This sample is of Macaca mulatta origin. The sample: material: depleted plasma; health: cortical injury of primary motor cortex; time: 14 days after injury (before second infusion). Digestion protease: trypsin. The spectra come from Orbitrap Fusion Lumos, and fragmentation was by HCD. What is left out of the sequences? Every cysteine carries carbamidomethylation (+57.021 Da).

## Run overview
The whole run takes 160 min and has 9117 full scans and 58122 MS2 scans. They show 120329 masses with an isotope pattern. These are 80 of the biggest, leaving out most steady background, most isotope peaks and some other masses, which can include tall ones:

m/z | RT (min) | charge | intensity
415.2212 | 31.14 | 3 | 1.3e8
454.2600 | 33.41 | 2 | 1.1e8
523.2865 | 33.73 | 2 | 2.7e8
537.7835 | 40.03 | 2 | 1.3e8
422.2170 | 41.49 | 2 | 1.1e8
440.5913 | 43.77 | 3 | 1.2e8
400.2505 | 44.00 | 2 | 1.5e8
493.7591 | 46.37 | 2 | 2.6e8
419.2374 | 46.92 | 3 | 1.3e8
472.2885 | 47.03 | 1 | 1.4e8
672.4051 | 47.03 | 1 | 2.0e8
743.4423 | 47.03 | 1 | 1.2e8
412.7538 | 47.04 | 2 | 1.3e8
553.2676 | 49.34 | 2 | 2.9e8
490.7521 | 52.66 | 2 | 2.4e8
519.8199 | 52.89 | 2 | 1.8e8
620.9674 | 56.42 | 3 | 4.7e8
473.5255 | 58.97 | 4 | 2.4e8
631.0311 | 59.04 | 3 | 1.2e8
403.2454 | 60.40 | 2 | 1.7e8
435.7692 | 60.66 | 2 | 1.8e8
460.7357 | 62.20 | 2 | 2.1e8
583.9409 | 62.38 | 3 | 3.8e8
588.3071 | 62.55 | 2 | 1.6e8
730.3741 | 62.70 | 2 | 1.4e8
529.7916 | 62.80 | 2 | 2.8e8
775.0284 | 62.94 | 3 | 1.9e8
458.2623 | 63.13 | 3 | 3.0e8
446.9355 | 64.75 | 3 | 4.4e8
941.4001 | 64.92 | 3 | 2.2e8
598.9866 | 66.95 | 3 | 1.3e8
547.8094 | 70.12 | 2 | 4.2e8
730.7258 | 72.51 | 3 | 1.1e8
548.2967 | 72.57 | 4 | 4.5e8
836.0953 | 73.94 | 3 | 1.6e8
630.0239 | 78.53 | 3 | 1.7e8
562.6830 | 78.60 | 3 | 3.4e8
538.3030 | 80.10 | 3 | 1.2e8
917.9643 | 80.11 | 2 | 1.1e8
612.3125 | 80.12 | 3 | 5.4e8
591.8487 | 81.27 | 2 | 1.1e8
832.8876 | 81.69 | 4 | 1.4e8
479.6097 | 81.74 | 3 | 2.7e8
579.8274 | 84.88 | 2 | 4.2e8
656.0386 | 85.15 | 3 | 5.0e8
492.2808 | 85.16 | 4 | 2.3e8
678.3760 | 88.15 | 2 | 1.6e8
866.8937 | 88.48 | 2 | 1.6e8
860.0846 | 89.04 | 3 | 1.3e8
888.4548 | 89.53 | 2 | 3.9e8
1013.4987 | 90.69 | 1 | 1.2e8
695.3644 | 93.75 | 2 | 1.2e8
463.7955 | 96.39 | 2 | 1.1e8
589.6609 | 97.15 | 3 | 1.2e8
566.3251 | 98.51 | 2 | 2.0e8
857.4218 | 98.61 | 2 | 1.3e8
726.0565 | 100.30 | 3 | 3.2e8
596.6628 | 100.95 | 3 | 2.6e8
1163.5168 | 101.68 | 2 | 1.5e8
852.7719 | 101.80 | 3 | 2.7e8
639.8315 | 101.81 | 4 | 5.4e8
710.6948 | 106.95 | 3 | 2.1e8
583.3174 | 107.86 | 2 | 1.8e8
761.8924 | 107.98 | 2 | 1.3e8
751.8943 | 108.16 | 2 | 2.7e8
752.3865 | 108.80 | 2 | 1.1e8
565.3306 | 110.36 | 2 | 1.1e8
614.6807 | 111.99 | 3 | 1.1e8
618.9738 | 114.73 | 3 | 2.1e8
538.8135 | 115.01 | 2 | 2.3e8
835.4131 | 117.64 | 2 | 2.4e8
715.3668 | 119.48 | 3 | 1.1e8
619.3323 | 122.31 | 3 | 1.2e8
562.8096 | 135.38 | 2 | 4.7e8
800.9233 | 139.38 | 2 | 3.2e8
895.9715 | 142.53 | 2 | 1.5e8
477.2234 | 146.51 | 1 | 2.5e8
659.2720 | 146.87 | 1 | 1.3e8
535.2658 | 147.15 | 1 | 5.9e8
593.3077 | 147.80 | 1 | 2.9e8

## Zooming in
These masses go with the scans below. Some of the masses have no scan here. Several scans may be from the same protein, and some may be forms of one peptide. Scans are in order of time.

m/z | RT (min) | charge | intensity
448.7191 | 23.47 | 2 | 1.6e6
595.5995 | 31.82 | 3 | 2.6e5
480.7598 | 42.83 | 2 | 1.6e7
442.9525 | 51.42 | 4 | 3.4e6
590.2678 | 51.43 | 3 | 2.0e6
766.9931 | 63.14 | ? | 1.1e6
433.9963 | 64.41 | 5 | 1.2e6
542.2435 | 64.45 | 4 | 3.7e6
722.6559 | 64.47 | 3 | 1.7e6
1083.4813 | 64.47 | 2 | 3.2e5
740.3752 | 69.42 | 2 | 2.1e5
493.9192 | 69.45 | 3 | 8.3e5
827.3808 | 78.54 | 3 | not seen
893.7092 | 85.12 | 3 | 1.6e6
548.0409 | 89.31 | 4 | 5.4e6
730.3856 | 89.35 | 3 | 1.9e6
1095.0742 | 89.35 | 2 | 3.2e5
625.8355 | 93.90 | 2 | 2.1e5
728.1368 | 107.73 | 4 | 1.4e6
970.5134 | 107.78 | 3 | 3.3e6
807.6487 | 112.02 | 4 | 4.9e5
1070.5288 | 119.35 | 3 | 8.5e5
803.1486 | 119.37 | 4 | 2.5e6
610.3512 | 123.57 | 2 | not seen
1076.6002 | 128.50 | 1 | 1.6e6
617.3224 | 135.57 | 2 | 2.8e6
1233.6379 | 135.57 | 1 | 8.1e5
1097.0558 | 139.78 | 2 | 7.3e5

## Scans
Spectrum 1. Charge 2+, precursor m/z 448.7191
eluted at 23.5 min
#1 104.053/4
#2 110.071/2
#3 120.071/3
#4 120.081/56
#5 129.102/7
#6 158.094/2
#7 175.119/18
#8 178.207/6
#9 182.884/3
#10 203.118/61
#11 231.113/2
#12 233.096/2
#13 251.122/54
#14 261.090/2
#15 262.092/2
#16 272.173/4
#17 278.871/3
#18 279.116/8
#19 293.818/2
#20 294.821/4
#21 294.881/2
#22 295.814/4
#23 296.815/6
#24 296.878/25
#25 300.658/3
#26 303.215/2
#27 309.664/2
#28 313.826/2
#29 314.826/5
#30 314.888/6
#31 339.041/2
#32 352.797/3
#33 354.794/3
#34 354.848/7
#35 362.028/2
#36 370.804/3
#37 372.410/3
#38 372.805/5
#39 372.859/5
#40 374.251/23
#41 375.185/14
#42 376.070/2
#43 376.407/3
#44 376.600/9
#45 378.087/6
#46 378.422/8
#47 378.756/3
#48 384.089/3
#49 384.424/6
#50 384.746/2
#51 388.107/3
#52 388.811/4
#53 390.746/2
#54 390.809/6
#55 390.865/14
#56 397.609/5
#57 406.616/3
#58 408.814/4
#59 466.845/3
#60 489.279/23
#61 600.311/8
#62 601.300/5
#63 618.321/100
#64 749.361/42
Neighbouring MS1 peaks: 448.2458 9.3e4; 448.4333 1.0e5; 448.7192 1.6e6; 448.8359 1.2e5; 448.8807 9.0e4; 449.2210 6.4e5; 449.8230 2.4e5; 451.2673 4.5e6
Top candidate: FMEDAKR
Assignment confidence: very high, 99%
Source protein: Serpin family A member 3 (SERPINA3, F6SL92)
Ions assigned: 104.053 = imm(M); 120.081 = imm(F); 158.094 = y1-NH3; 175.119 = y1; 233.096 = ME-CO internal; 251.122 = a2; 261.090 = ME internal; 279.116 = b2; 300.658 = y5-H2O 2+; 303.215 = y2; 309.664 = y5 2+; 374.251 = y3; 375.185 = y6 2+; 489.279 = y4; 600.311 = y5-H2O; 601.300 = y5-NH3; 618.321 = y5; 749.361 = y6

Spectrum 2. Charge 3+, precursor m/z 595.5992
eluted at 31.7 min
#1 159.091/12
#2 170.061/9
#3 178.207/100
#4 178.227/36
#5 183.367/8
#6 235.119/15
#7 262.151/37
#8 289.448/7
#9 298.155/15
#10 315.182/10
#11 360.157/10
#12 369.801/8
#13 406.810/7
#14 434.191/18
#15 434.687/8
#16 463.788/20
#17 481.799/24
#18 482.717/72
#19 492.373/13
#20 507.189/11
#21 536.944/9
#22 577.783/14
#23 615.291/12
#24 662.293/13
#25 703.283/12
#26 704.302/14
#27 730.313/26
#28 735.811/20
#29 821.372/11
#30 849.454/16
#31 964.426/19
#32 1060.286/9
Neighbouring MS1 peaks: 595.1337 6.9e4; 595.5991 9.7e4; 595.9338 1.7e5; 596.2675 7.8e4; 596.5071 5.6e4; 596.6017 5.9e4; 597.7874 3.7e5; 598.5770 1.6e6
Top candidate: WKM[+15.9949]PFDPHDTHDSR
Assignment confidence: very high, 99%
Source protein: Serpin family A member 3 (SERPINA3, F6SL92)
Ions assigned: 159.091 = imm(W); 235.119 = PH internal; 262.151 = y2; 298.155 = b2-NH3; 315.182 = b2; 360.157 = y3-NH3; 434.191 = y7 2+; 482.717 = y8 2+; 615.291 = y5; 662.293 = y11 2+; 703.283 = PHDTHD internal; 730.313 = y6; 735.811 = y12 2+; 821.372 = b6; 964.426 = y8

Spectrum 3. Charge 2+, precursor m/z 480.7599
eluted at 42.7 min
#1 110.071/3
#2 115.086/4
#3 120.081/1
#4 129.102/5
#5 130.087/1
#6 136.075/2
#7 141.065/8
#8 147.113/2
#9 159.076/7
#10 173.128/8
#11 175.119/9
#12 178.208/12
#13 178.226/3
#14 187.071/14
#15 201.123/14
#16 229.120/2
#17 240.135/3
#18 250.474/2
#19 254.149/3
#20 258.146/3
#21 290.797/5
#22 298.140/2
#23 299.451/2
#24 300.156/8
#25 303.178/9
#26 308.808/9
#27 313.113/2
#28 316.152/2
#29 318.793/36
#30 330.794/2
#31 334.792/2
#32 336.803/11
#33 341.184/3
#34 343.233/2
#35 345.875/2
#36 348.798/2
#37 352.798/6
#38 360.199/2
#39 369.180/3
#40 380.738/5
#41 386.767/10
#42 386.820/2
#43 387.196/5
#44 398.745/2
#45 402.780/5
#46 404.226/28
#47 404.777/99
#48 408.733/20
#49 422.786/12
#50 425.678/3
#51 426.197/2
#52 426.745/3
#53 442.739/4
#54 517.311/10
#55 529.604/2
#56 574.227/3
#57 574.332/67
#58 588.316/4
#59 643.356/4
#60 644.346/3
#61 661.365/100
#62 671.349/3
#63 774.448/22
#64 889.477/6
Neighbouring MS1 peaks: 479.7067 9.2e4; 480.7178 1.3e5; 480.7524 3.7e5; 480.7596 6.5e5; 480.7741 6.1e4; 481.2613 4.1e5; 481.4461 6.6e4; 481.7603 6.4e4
Top candidate: ADLSGITGAR
Assignment confidence: very high, 99%
Source protein: Serpin family A member 3 (SERPINA3, F6SL92)
Ions assigned: 159.076 = a2; 173.128 = LS-CO internal; 175.119 = y1; 187.071 = b2; 201.123 = LS internal; 229.120 = DL internal; 240.135 = LSG-H2O internal; 258.146 = LSG internal; 298.140 = DLS-H2O internal; 300.156 = b3; 303.178 = y3; 316.152 = DLS internal; 369.180 = b4-H2O; 387.196 = y4-NH3; 404.226 = y4; 426.197 = b5-H2O; 517.311 = y5; 574.332 = y6; 643.356 = y7-H2O; 661.365 = y7; 774.448 = y8; 889.477 = y9

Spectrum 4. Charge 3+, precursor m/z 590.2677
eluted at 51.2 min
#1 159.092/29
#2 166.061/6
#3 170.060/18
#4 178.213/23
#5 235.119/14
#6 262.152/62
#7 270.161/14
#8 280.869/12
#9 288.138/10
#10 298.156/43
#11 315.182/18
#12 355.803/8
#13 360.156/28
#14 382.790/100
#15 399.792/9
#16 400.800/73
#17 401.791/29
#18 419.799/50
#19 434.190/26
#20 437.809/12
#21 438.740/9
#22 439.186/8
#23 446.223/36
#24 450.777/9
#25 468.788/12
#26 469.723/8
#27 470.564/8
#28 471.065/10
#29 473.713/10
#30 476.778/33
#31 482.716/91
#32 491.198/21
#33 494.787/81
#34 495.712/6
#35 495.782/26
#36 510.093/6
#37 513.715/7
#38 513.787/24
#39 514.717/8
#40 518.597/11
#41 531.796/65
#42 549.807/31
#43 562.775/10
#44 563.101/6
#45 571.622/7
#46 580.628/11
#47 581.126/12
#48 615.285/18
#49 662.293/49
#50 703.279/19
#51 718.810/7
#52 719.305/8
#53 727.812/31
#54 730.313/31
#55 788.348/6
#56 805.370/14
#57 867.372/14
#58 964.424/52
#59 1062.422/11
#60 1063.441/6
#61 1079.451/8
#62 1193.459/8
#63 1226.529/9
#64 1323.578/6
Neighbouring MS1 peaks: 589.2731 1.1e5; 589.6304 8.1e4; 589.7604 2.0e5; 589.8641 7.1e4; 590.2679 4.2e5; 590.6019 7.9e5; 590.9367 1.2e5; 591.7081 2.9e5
Relative to scan 2, the neutral mass is about 15.99 Da lighter. Recurring here: scan 2's b2, y2, y5, y6, y7 2+, y8, y8 2+ and y11 2+. Shifted by that mass, divided by the ion's charge: scan 2's b6 to 805.370, y12 2+ to 727.812.
Top candidate: WKMPFDPHDTHDSR
Assignment confidence: very high, 99%
Source protein: Serpin family A member 3 (SERPINA3, F6SL92)
Ions assigned: 159.092 = imm(W); 235.119 = PH internal; 262.152 = y2; 298.156 = b2-NH3; 315.182 = b2; 360.156 = y3-NH3; 434.190 = y7 2+; 446.223 = b3; 473.713 = y8-H2O 2+; 482.716 = y8 2+; 491.198 = MPFD internal; 615.285 = y5; 662.293 = y11 2+; 703.279 = PHDTHD internal; 718.810 = y12-H2O 2+; 719.305 = y12-H2O 2+ M+1; 727.812 = y12 2+; 730.313 = y6; 788.348 = b6-NH3; 805.370 = b6; 867.372 = y7; 964.424 = y8; 1062.422 = y9-NH3; 1079.451 = y9; 1226.529 = y10; 1323.578 = y11

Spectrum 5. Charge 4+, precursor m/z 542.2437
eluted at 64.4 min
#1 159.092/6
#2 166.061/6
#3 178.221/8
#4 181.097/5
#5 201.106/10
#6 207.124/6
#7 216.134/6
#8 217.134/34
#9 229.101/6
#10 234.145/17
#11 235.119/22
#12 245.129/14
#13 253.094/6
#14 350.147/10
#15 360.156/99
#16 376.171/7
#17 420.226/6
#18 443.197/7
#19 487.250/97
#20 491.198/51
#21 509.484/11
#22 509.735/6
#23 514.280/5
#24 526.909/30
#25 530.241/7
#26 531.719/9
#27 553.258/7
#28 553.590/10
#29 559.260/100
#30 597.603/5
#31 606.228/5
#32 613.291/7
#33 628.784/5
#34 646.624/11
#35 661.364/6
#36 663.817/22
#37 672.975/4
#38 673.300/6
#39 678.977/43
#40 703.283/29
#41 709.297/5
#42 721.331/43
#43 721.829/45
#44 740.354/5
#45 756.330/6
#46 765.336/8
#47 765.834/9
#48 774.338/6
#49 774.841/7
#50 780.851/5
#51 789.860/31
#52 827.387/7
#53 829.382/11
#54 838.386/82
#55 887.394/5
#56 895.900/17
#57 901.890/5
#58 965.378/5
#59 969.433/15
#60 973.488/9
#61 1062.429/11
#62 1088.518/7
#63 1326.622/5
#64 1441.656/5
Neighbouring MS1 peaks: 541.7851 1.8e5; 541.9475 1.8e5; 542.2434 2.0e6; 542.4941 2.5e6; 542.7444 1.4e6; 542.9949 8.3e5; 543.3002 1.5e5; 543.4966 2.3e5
Top candidate: MPFDPHDTHDSRFYWSK
Assignment confidence: very high, 99%
Source protein: Serpin family A member 3 (SERPINA3, F6SL92)
Ions assigned: 159.092 = imm(W); 201.106 = a2; 207.124 = PH-CO internal; 216.134 = y2-H2O; 217.134 = PF-CO internal; 229.101 = b2; 234.145 = y2; 235.119 = PH internal; 245.129 = PF internal; 253.094 = HD internal; 350.147 = DPH internal; 360.156 = b9 3+; 376.171 = b3; 420.226 = y3; 487.250 = y7 2+; 491.198 = b4; 509.484 = y16 4+; 509.735 = y16 4+ M+1; 526.909 = y12 3+; 559.260 = y13 3+; 597.603 = y14 3+; 613.291 = y9 2+; 646.624 = y15 3+; 663.817 = y10 2+; 678.977 = y16 3+; 703.283 = PHDTHD internal; 709.297 = PFDPHD internal; 721.331 = y11 2+; 721.829 = y11 2+ M+1; 780.851 = y12-H2O 2+; 789.860 = y12 2+; 829.382 = y13-H2O 2+; 838.386 = y13 2+; 887.394 = y14-NH3 2+; 895.900 = y14 2+; 969.433 = y15 2+; 973.488 = y7; 1088.518 = y8; 1326.622 = y10; 1441.656 = y11

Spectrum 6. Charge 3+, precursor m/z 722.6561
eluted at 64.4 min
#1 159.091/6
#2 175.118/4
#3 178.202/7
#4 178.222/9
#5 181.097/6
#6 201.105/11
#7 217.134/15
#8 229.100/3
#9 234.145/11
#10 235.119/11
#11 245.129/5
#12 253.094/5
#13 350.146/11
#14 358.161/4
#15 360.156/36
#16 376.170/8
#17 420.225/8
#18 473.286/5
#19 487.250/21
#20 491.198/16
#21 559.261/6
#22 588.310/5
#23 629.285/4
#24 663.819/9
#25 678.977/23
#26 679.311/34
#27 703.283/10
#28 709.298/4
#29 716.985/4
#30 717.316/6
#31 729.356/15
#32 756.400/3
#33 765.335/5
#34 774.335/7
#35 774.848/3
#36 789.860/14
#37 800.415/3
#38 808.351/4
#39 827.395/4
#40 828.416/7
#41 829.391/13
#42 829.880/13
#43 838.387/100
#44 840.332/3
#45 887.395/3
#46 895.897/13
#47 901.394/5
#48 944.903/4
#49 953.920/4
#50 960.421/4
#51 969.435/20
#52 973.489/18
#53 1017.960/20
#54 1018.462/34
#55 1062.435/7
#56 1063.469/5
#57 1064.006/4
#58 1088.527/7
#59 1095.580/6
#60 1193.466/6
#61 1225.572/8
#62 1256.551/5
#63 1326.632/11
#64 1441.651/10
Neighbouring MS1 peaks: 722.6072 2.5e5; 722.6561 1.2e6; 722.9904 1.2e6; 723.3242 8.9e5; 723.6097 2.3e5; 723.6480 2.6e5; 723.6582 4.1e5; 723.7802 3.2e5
Same neutral mass as scan 5, at another charge and at about the same time. Shared peaks include scan 5's y10, y10 2+, y11, y12 2+, y13 2+, y14 2+, y15 2+ and y16 3+.
Top candidate: MPFDPHDTHDSRFYWSK
Assignment confidence: very high, 99%
Source protein: Serpin family A member 3 (SERPINA3, F6SL92)
Ions assigned: 159.091 = imm(W); 201.105 = a2; 217.134 = PF-CO internal; 229.100 = b2; 234.145 = y2; 235.119 = PH internal; 245.129 = PF internal; 253.094 = HD internal; 350.146 = DPH internal; 358.161 = b3-H2O; 360.156 = PFD internal; 376.170 = b3; 420.225 = y3; 487.250 = y7 2+; 491.198 = b4; 663.819 = y10 2+; 678.977 = y16 3+; 679.311 = y16 3+ M+1; 703.283 = PHDTHD internal; 709.298 = PFDPHD internal; 716.985 = precursor-NH3 3+; 717.316 = precursor-NH3 3+ M+1; 789.860 = y12 2+; 829.880 = y13-NH3 2+; 838.387 = y13 2+; 840.332 = b7; 887.395 = y14-NH3 2+; 895.897 = y14 2+; 960.421 = y15-H2O 2+; 969.435 = y15 2+; 973.489 = y7; 1017.960 = y16 2+; 1018.462 = y16 2+ M+1; 1088.527 = y8; 1193.466 = b10; 1225.572 = y9; 1326.632 = y10; 1441.651 = y11

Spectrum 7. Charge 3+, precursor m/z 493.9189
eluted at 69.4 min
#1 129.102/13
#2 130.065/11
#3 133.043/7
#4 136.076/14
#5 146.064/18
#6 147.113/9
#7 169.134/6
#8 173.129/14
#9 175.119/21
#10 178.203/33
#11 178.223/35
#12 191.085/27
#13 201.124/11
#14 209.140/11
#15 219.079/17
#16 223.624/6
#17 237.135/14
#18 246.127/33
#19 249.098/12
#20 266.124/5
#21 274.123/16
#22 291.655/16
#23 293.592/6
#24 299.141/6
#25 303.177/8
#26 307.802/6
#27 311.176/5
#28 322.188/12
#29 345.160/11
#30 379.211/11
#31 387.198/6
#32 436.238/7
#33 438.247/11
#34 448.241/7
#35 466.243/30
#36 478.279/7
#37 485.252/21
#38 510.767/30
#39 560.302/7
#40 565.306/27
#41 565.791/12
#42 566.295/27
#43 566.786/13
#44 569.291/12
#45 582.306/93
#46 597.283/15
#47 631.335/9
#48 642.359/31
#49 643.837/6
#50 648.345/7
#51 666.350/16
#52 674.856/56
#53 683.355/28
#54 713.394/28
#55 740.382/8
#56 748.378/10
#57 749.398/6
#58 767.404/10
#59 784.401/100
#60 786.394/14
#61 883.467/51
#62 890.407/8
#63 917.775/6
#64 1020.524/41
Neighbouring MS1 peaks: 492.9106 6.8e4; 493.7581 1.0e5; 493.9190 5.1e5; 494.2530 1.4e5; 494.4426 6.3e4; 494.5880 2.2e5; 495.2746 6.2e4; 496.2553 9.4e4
Top candidate: MSLQHVTTPYFR
Assignment confidence: very high, 99%
Source protein: Serpin family A member 3 (SERPINA3, F6SL92)
Ions assigned: 136.076 = imm(Y); 173.129 = SL-CO internal; 175.119 = y1; 191.085 = a2; 201.124 = SL internal; 209.140 = HV-CO internal; 219.079 = b2; 237.135 = HV internal; 266.124 = QH internal; 291.655 = y4 2+; 299.141 = b5 2+; 322.188 = y2; 379.211 = LQH internal; 466.243 = SLQH internal; 478.279 = LQHV internal; 485.252 = y3; 510.767 = y8 2+; 565.791 = y9-H2O 2+; 569.291 = a5; 582.306 = y4; 597.283 = b5; 631.335 = y10 2+; 666.350 = y11-NH3 2+; 674.856 = y11 2+; 683.355 = y5; 784.401 = y6; 883.467 = y7; 1020.524 = y8

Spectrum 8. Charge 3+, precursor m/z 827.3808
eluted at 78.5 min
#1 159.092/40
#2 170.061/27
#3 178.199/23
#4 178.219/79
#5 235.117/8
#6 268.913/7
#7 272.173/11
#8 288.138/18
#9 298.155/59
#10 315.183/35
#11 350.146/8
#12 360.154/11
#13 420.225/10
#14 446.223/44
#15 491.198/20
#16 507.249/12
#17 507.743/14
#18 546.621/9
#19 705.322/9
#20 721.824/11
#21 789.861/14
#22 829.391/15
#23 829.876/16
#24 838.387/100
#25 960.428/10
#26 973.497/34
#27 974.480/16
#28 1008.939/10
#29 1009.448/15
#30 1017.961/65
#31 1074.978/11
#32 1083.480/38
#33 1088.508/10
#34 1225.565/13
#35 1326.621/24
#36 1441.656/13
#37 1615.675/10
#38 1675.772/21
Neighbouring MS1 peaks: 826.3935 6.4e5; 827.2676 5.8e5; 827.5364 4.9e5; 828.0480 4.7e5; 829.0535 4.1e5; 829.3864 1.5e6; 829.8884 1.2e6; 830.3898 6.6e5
Against scan 6, the neutral mass is about 314.17 Da heavier. Shared peaks include that scan's y7, y8, y9, y10, y11, y12 2+, y13 2+ and y16 2+.
Top candidate: WKMPFDPHDTHDSRFYWSK
Assignment confidence: very high, 99%
Source protein: Serpin family A member 3 (SERPINA3, F6SL92)
Ions assigned: 159.092 = imm(W); 235.117 = PH internal; 298.155 = b2-NH3; 315.183 = b2; 350.146 = DPH internal; 360.154 = PFD internal; 420.225 = y3; 446.223 = b3; 491.198 = MPFD internal; 789.861 = y12 2+; 829.876 = y13-NH3 2+; 838.387 = y13 2+; 960.428 = y15-H2O 2+; 973.497 = y7; 1009.448 = y16-NH3 2+; 1017.961 = y16 2+; 1074.978 = y17-NH3 2+; 1083.480 = y17 2+; 1088.508 = y8; 1225.565 = y9; 1326.621 = y10; 1441.656 = y11; 1675.772 = y13

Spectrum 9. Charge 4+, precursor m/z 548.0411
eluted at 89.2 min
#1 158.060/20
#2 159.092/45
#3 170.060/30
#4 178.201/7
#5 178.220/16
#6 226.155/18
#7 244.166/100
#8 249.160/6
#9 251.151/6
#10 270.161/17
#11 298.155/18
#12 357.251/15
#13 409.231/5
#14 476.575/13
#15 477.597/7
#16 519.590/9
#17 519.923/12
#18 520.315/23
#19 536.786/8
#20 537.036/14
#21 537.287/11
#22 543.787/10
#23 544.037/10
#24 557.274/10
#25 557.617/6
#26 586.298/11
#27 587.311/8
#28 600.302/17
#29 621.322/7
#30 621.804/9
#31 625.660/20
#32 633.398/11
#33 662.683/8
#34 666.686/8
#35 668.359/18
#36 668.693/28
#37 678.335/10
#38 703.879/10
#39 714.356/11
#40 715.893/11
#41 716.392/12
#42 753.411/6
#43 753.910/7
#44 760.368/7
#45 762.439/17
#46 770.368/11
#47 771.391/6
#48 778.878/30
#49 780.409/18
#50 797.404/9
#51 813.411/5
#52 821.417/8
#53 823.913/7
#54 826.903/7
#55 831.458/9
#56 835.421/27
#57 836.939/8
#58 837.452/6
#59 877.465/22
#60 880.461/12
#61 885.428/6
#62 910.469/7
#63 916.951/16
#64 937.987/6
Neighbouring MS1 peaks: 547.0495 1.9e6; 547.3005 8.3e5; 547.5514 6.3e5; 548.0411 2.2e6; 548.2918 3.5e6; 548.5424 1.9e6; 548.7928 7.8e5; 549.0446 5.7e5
Top candidate: WKDSLEFRHIDELYLPK
Assignment confidence: very high, 99%
Source protein: Serpin family A member 3 (SERPINA3, F6SL92)
Ions assigned: 159.092 = imm(W); 226.155 = y2-H2O; 244.166 = y2; 251.151 = HI internal; 298.155 = b2-NH3; 357.251 = y3; 476.575 = b11 3+; 477.597 = y11 3+; 519.590 = b12 3+; 519.923 = b12 3+ M+1; 520.315 = y4; 543.787 = precursor-NH3 4+; 544.037 = precursor-NH3 4+ M+1; 587.311 = y14 3+; 600.302 = b9 2+; 625.660 = y15 3+; 633.398 = y5; 668.359 = y16 3+; 668.693 = y16 3+ M+1; 714.356 = b11 2+; 715.893 = y11 2+; 716.392 = y11 2+ M+1; 762.439 = y6; 770.368 = b12-NH3 2+; 778.878 = b12 2+; 780.409 = y12 2+; 826.903 = b13-NH3 2+; 835.421 = b13 2+; 877.465 = y7; 880.461 = y14 2+; 916.951 = b14 2+; 937.987 = y15 2+

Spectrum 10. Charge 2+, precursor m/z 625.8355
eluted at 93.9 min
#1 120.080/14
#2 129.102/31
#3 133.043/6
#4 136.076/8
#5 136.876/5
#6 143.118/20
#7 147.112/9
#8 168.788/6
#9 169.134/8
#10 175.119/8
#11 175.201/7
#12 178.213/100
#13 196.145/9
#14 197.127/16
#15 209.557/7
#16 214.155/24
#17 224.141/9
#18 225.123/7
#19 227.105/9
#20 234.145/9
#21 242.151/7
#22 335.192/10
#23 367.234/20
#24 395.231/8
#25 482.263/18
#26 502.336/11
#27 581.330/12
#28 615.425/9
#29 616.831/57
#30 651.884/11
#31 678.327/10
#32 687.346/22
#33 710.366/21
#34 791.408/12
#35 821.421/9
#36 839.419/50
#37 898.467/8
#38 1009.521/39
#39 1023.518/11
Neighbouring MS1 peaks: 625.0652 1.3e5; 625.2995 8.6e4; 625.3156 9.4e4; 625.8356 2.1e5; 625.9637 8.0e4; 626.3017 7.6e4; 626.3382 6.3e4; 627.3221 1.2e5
Top candidate: QLGIEEVFTSK
Assignment confidence: very high, 99%
Source protein: Serpin family A member 3 (SERPINA3, F6SL92)
Ions assigned: 120.080 = imm(F); 129.102 = y1-H2O; 147.112 = y1; 214.155 = a2; 224.141 = b2-H2O; 225.123 = b2-NH3; 234.145 = y2; 242.151 = b2; 335.192 = y3; 395.231 = b4-NH3; 482.263 = y4; 581.330 = y5; 616.831 = precursor-H2O 2+; 710.366 = y6; 839.419 = y7; 898.467 = b8-H2O; 1009.521 = y9

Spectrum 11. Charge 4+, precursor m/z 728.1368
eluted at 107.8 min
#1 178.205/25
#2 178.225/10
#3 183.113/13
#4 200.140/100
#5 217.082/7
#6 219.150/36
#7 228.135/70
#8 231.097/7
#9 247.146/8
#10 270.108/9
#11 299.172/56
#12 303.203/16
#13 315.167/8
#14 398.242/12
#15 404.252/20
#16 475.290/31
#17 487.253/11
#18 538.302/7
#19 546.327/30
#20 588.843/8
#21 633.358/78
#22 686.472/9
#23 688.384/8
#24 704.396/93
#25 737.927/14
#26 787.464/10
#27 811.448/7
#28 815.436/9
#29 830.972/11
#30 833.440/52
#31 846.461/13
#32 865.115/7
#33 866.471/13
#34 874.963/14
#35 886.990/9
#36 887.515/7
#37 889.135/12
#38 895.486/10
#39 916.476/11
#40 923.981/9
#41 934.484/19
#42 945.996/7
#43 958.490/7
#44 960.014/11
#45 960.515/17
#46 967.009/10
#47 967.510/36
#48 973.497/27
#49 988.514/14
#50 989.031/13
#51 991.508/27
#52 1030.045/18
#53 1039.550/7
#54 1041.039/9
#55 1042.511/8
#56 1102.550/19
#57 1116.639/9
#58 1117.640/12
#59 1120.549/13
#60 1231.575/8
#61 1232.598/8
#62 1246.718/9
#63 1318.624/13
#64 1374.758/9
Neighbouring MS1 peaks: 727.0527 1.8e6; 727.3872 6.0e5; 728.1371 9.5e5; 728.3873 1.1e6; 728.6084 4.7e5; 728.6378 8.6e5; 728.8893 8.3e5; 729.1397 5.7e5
Top candidate: NLAVSQVVHKAVLDVSEEGTEASAATGVK
Assignment confidence: very high, 99%
Source protein: Serpin family A member 3 (SERPINA3, F6SL92)
Ions assigned: 200.140 = a2; 217.082 = SE internal; 228.135 = b2; 231.097 = TE internal; 299.172 = b3; 303.203 = y3; 315.167 = VSQ internal; 398.242 = b4; 404.252 = y4; 475.290 = y5; 487.253 = y11-H2O 2+; 546.327 = y6; 633.358 = y7; 704.396 = y8; 737.927 = b14 2+; 787.464 = b15 2+; 815.436 = y9-H2O; 830.972 = b16 2+; 833.440 = y9; 886.990 = b17-NH3 2+; 895.486 = b17 2+; 916.476 = y10-H2O; 934.484 = y10; 960.014 = b18 2+; 960.515 = b18 2+ M+1; 973.497 = y11-H2O; 988.514 = b19 2+; 991.508 = y11; 1030.045 = b20-H2O 2+; 1041.039 = y21-H2O 2+; 1102.550 = y12-H2O; 1120.549 = y12; 1231.575 = y13-H2O; 1246.718 = b12; 1318.624 = y14-H2O

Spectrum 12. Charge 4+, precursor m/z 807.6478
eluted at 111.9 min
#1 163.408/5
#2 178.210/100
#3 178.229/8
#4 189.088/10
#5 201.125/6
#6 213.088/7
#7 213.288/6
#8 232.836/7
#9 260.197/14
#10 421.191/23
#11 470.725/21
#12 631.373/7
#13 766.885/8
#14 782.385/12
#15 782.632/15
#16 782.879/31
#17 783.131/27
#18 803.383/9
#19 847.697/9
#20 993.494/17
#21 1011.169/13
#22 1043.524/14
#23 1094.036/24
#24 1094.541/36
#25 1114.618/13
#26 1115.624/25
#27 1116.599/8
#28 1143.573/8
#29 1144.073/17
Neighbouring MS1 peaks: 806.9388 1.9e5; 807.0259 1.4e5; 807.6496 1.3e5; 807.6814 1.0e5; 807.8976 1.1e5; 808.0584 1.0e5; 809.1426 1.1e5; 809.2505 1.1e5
Top candidate: VPM[+15.9949]MSLQHVTTPYFRDEELSCTVVELK picked at isotope +2
Assignment confidence: very low, 30%
Runners-up: VPMM[+15.9949]SLQHVTTPYFRDEELSCTVVELK picked at isotope +2 - very low, 25%; none of these - low, 45%
Source protein: Serpin family A member 3 (SERPINA3, F6SL92), if the peptide is right
Ions assigned (top candidate): 260.197 = y2; 470.725 = b8 2+; 782.385 = y26 4+; 782.632 = y26 4+ M+1; 782.879 = y26 4+ M+2; 783.131 = y26 4+ M+3; 803.383 = b7; 1043.524 = y17 2+; 1094.036 = y18 2+; 1094.541 = y18 2+ M+1; 1143.573 = y19 2+; 1144.073 = y19 2+ M+1

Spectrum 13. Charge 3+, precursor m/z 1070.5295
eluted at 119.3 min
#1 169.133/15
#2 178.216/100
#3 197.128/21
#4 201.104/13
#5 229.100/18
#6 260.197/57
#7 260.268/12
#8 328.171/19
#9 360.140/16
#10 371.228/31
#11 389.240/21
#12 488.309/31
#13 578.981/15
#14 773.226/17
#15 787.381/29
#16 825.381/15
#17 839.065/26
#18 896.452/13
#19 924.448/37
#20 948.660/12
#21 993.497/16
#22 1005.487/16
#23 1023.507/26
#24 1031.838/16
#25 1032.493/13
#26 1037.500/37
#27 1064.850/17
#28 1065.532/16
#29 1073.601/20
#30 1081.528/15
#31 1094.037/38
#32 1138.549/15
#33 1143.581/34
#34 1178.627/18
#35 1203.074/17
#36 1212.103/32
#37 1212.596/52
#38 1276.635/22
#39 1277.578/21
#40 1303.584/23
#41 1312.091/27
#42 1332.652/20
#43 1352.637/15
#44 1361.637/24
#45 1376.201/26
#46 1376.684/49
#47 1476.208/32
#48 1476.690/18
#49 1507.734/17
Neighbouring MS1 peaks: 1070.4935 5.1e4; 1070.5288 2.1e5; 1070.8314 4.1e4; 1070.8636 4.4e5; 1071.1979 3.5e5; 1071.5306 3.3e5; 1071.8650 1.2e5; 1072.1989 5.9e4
Top candidate: VPMMSLQHVTTPYFRDEELSCTVVELK
Assignment confidence: high, 90%
Source protein: Serpin family A member 3 (SERPINA3, F6SL92)
Ions assigned: 169.133 = a2; 197.128 = b2; 201.104 = PM-CO internal; 229.100 = PM internal; 260.197 = y2; 328.171 = b3; 360.140 = PMM internal; 371.228 = y3-H2O; 389.240 = y3; 488.309 = y4; 787.381 = b7; 896.452 = a8; 924.448 = b8; 1005.487 = b9-H2O; 1023.507 = b9; 1037.500 = y26 3+; 1064.850 = precursor-NH3 3+; 1094.037 = y18 2+; 1143.581 = y19 2+; 1203.074 = y20-H2O 2+; 1212.103 = y20 2+; 1212.596 = y20 2+ M+1; 1303.584 = b22-NH3 2+; 1312.091 = b22 2+; 1332.652 = y22 2+; 1352.637 = b23-H2O 2+; 1361.637 = b23 2+; 1376.201 = y23 2+

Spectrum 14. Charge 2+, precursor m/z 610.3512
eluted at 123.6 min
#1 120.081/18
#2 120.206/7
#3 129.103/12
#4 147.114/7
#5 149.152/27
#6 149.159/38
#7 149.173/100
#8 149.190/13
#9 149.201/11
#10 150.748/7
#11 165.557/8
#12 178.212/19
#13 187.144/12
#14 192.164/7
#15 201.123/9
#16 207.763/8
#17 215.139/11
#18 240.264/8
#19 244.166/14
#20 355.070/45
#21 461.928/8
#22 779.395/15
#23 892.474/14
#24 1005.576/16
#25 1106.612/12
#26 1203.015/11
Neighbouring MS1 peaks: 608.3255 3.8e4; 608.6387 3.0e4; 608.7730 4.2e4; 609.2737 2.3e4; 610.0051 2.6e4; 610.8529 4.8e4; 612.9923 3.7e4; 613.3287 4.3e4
Top candidate: not identified

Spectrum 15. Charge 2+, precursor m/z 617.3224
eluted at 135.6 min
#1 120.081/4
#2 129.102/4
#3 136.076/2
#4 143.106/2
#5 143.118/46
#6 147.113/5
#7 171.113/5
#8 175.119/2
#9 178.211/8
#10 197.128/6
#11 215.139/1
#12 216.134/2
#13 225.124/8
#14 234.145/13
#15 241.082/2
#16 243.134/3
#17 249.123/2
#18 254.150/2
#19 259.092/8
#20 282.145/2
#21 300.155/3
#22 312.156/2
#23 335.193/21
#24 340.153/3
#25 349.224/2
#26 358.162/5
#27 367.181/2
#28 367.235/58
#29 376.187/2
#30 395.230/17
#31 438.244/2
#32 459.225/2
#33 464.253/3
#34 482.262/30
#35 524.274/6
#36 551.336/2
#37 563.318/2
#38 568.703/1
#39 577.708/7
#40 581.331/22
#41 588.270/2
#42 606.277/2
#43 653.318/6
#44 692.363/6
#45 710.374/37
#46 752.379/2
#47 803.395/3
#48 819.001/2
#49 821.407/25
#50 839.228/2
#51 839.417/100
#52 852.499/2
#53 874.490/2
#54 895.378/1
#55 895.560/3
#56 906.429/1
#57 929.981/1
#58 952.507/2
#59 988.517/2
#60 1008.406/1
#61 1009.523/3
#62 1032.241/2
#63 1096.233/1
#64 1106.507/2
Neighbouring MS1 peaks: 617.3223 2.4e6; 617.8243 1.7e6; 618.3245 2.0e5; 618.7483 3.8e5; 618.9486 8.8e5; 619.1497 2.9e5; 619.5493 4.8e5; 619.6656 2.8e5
Relative to scan 10, this peptide measures about 17.03 Da lighter. Shared peaks include scan 10's y1, y2, y3, y4, y5, y6, y7 and y9. Shifted by that mass: that scan's b2 to 225.124.
Top candidate: [-17.0265]-QLGIEEVFTSK
Assignment confidence: very high, 99%
Source protein: Serpin family A member 3 (SERPINA3, F6SL92)
Ions assigned: 120.081 = imm(F); 129.102 = y1-H2O; 143.118 = LG-CO internal; 147.113 = y1; 171.113 = LG internal; 197.128 = a2; 215.139 = IE-CO internal; 216.134 = y2-H2O; 225.124 = b2; 234.145 = y2; 241.082 = EE-H2O internal; 243.134 = IE internal; 249.123 = FT internal; 254.150 = a3; 259.092 = EE internal; 282.145 = b3; 300.155 = GIE internal; 335.193 = y3; 340.153 = EEV-H2O internal; 358.162 = EEV internal; 367.235 = a4; 376.187 = EVF internal; 395.230 = b4; 464.253 = y4-H2O; 482.262 = y4; 524.274 = b5; 563.318 = y5-H2O; 581.331 = y5; 653.318 = b6; 692.363 = y6-H2O; 710.374 = y6; 752.379 = b7; 821.407 = y7-H2O; 839.417 = y7; 952.507 = y8; 1009.523 = y9

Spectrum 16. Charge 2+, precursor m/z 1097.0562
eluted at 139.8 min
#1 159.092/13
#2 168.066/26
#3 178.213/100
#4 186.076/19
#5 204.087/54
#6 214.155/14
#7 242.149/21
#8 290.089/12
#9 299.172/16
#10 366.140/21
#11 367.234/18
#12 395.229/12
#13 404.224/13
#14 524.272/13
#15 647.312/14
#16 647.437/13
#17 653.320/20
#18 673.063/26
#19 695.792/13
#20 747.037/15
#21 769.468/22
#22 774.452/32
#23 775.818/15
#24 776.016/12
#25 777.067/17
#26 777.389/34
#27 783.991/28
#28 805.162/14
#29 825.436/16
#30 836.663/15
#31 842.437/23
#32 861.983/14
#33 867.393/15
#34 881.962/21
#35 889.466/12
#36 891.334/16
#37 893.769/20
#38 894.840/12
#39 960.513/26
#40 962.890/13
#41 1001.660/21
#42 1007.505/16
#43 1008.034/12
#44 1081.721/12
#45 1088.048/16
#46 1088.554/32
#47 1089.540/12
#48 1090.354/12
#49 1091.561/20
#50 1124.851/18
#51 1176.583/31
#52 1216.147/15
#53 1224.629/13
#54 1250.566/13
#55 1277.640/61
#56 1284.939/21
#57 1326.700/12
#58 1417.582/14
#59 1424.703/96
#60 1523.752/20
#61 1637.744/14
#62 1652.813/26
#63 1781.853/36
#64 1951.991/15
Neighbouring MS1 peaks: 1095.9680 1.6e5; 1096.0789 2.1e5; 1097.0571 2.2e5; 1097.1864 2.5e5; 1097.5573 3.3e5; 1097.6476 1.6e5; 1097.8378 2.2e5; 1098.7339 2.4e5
Relative to scan 3, this peptide measures about 1232.59 Da heavier. The peaks in common include that scan's y4, y8 and y9.
Top candidate: QLGIEEVFTSEADLSGITGAR
Assignment confidence: very high, 99%
Source protein: a variant or close relative of Serpin family A member 3 (SERPINA3, F6SL92)
Ions assigned: 214.155 = a2; 242.149 = b2; 299.172 = b3; 395.229 = b4-NH3; 404.224 = y4; 524.272 = b5-NH3; 653.320 = b6-NH3; 774.452 = y8; 889.466 = y9; 960.513 = y10; 1088.048 = precursor-H2O 2+; 1088.554 = precursor-NH3 2+; 1089.540 = y11; 1176.583 = y12; 1277.640 = y13; 1424.703 = y14; 1523.752 = y15; 1652.813 = y16; 1781.853 = y17; 1951.991 = y19

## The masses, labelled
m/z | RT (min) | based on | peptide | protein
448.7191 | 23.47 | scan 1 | FMEDAKR | SERPINA3
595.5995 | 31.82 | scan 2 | WKM[+15.9949]PFDPHDTHDSR | SERPINA3
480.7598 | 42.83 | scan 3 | ADLSGITGAR | SERPINA3
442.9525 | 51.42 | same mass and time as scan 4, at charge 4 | WKMPFDPHDTHDSR | SERPINA3
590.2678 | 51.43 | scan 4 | WKMPFDPHDTHDSR | SERPINA3
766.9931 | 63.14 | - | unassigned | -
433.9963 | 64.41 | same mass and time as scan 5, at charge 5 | MPFDPHDTHDSRFYWSK | SERPINA3
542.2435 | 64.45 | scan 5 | MPFDPHDTHDSRFYWSK | SERPINA3
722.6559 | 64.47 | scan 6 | MPFDPHDTHDSRFYWSK | SERPINA3
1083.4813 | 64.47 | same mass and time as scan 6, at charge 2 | MPFDPHDTHDSRFYWSK | SERPINA3
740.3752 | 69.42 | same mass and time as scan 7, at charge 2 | MSLQHVTTPYFR | SERPINA3
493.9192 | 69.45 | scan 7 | MSLQHVTTPYFR | SERPINA3
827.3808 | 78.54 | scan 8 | WKMPFDPHDTHDSRFYWSK | SERPINA3
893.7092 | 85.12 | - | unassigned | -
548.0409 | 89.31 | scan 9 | WKDSLEFRHIDELYLPK | SERPINA3
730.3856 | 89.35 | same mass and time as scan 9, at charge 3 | WKDSLEFRHIDELYLPK | SERPINA3
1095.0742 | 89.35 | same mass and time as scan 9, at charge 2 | WKDSLEFRHIDELYLPK | SERPINA3
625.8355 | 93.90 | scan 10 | QLGIEEVFTSK | SERPINA3
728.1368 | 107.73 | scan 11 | NLAVSQVVHKAVLDVSEEGTEASAATGVK | SERPINA3
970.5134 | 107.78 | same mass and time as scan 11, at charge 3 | NLAVSQVVHKAVLDVSEEGTEASAATGVK | SERPINA3
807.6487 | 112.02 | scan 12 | VPM[+15.9949]MSLQHVTTPYFRDEELSCTVVELK picked at isotope +2 (only a guess) | SERPINA3, if the peptide is right
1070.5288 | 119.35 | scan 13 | VPMMSLQHVTTPYFRDEELSCTVVELK | SERPINA3
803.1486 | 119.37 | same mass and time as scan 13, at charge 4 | VPMMSLQHVTTPYFRDEELSCTVVELK | SERPINA3
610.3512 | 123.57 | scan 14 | unassigned | -
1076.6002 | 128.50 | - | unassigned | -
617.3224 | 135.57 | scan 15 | [-17.0265]-QLGIEEVFTSK | SERPINA3
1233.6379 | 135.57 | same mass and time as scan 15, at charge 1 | [-17.0265]-QLGIEEVFTSK | SERPINA3
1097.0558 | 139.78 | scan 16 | QLGIEEVFTSEADLSGITGAR | a variant or close relative of SERPINA3

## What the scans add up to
- Scans 1, 2, 3, 4, 5, 6, 7, 8, 9, 10, 11, 13, 15 and 16: 11 peptides of Serpin family A member 3 (SERPINA3, F6SL92) or of its close relatives. Scan 12 may belong here too.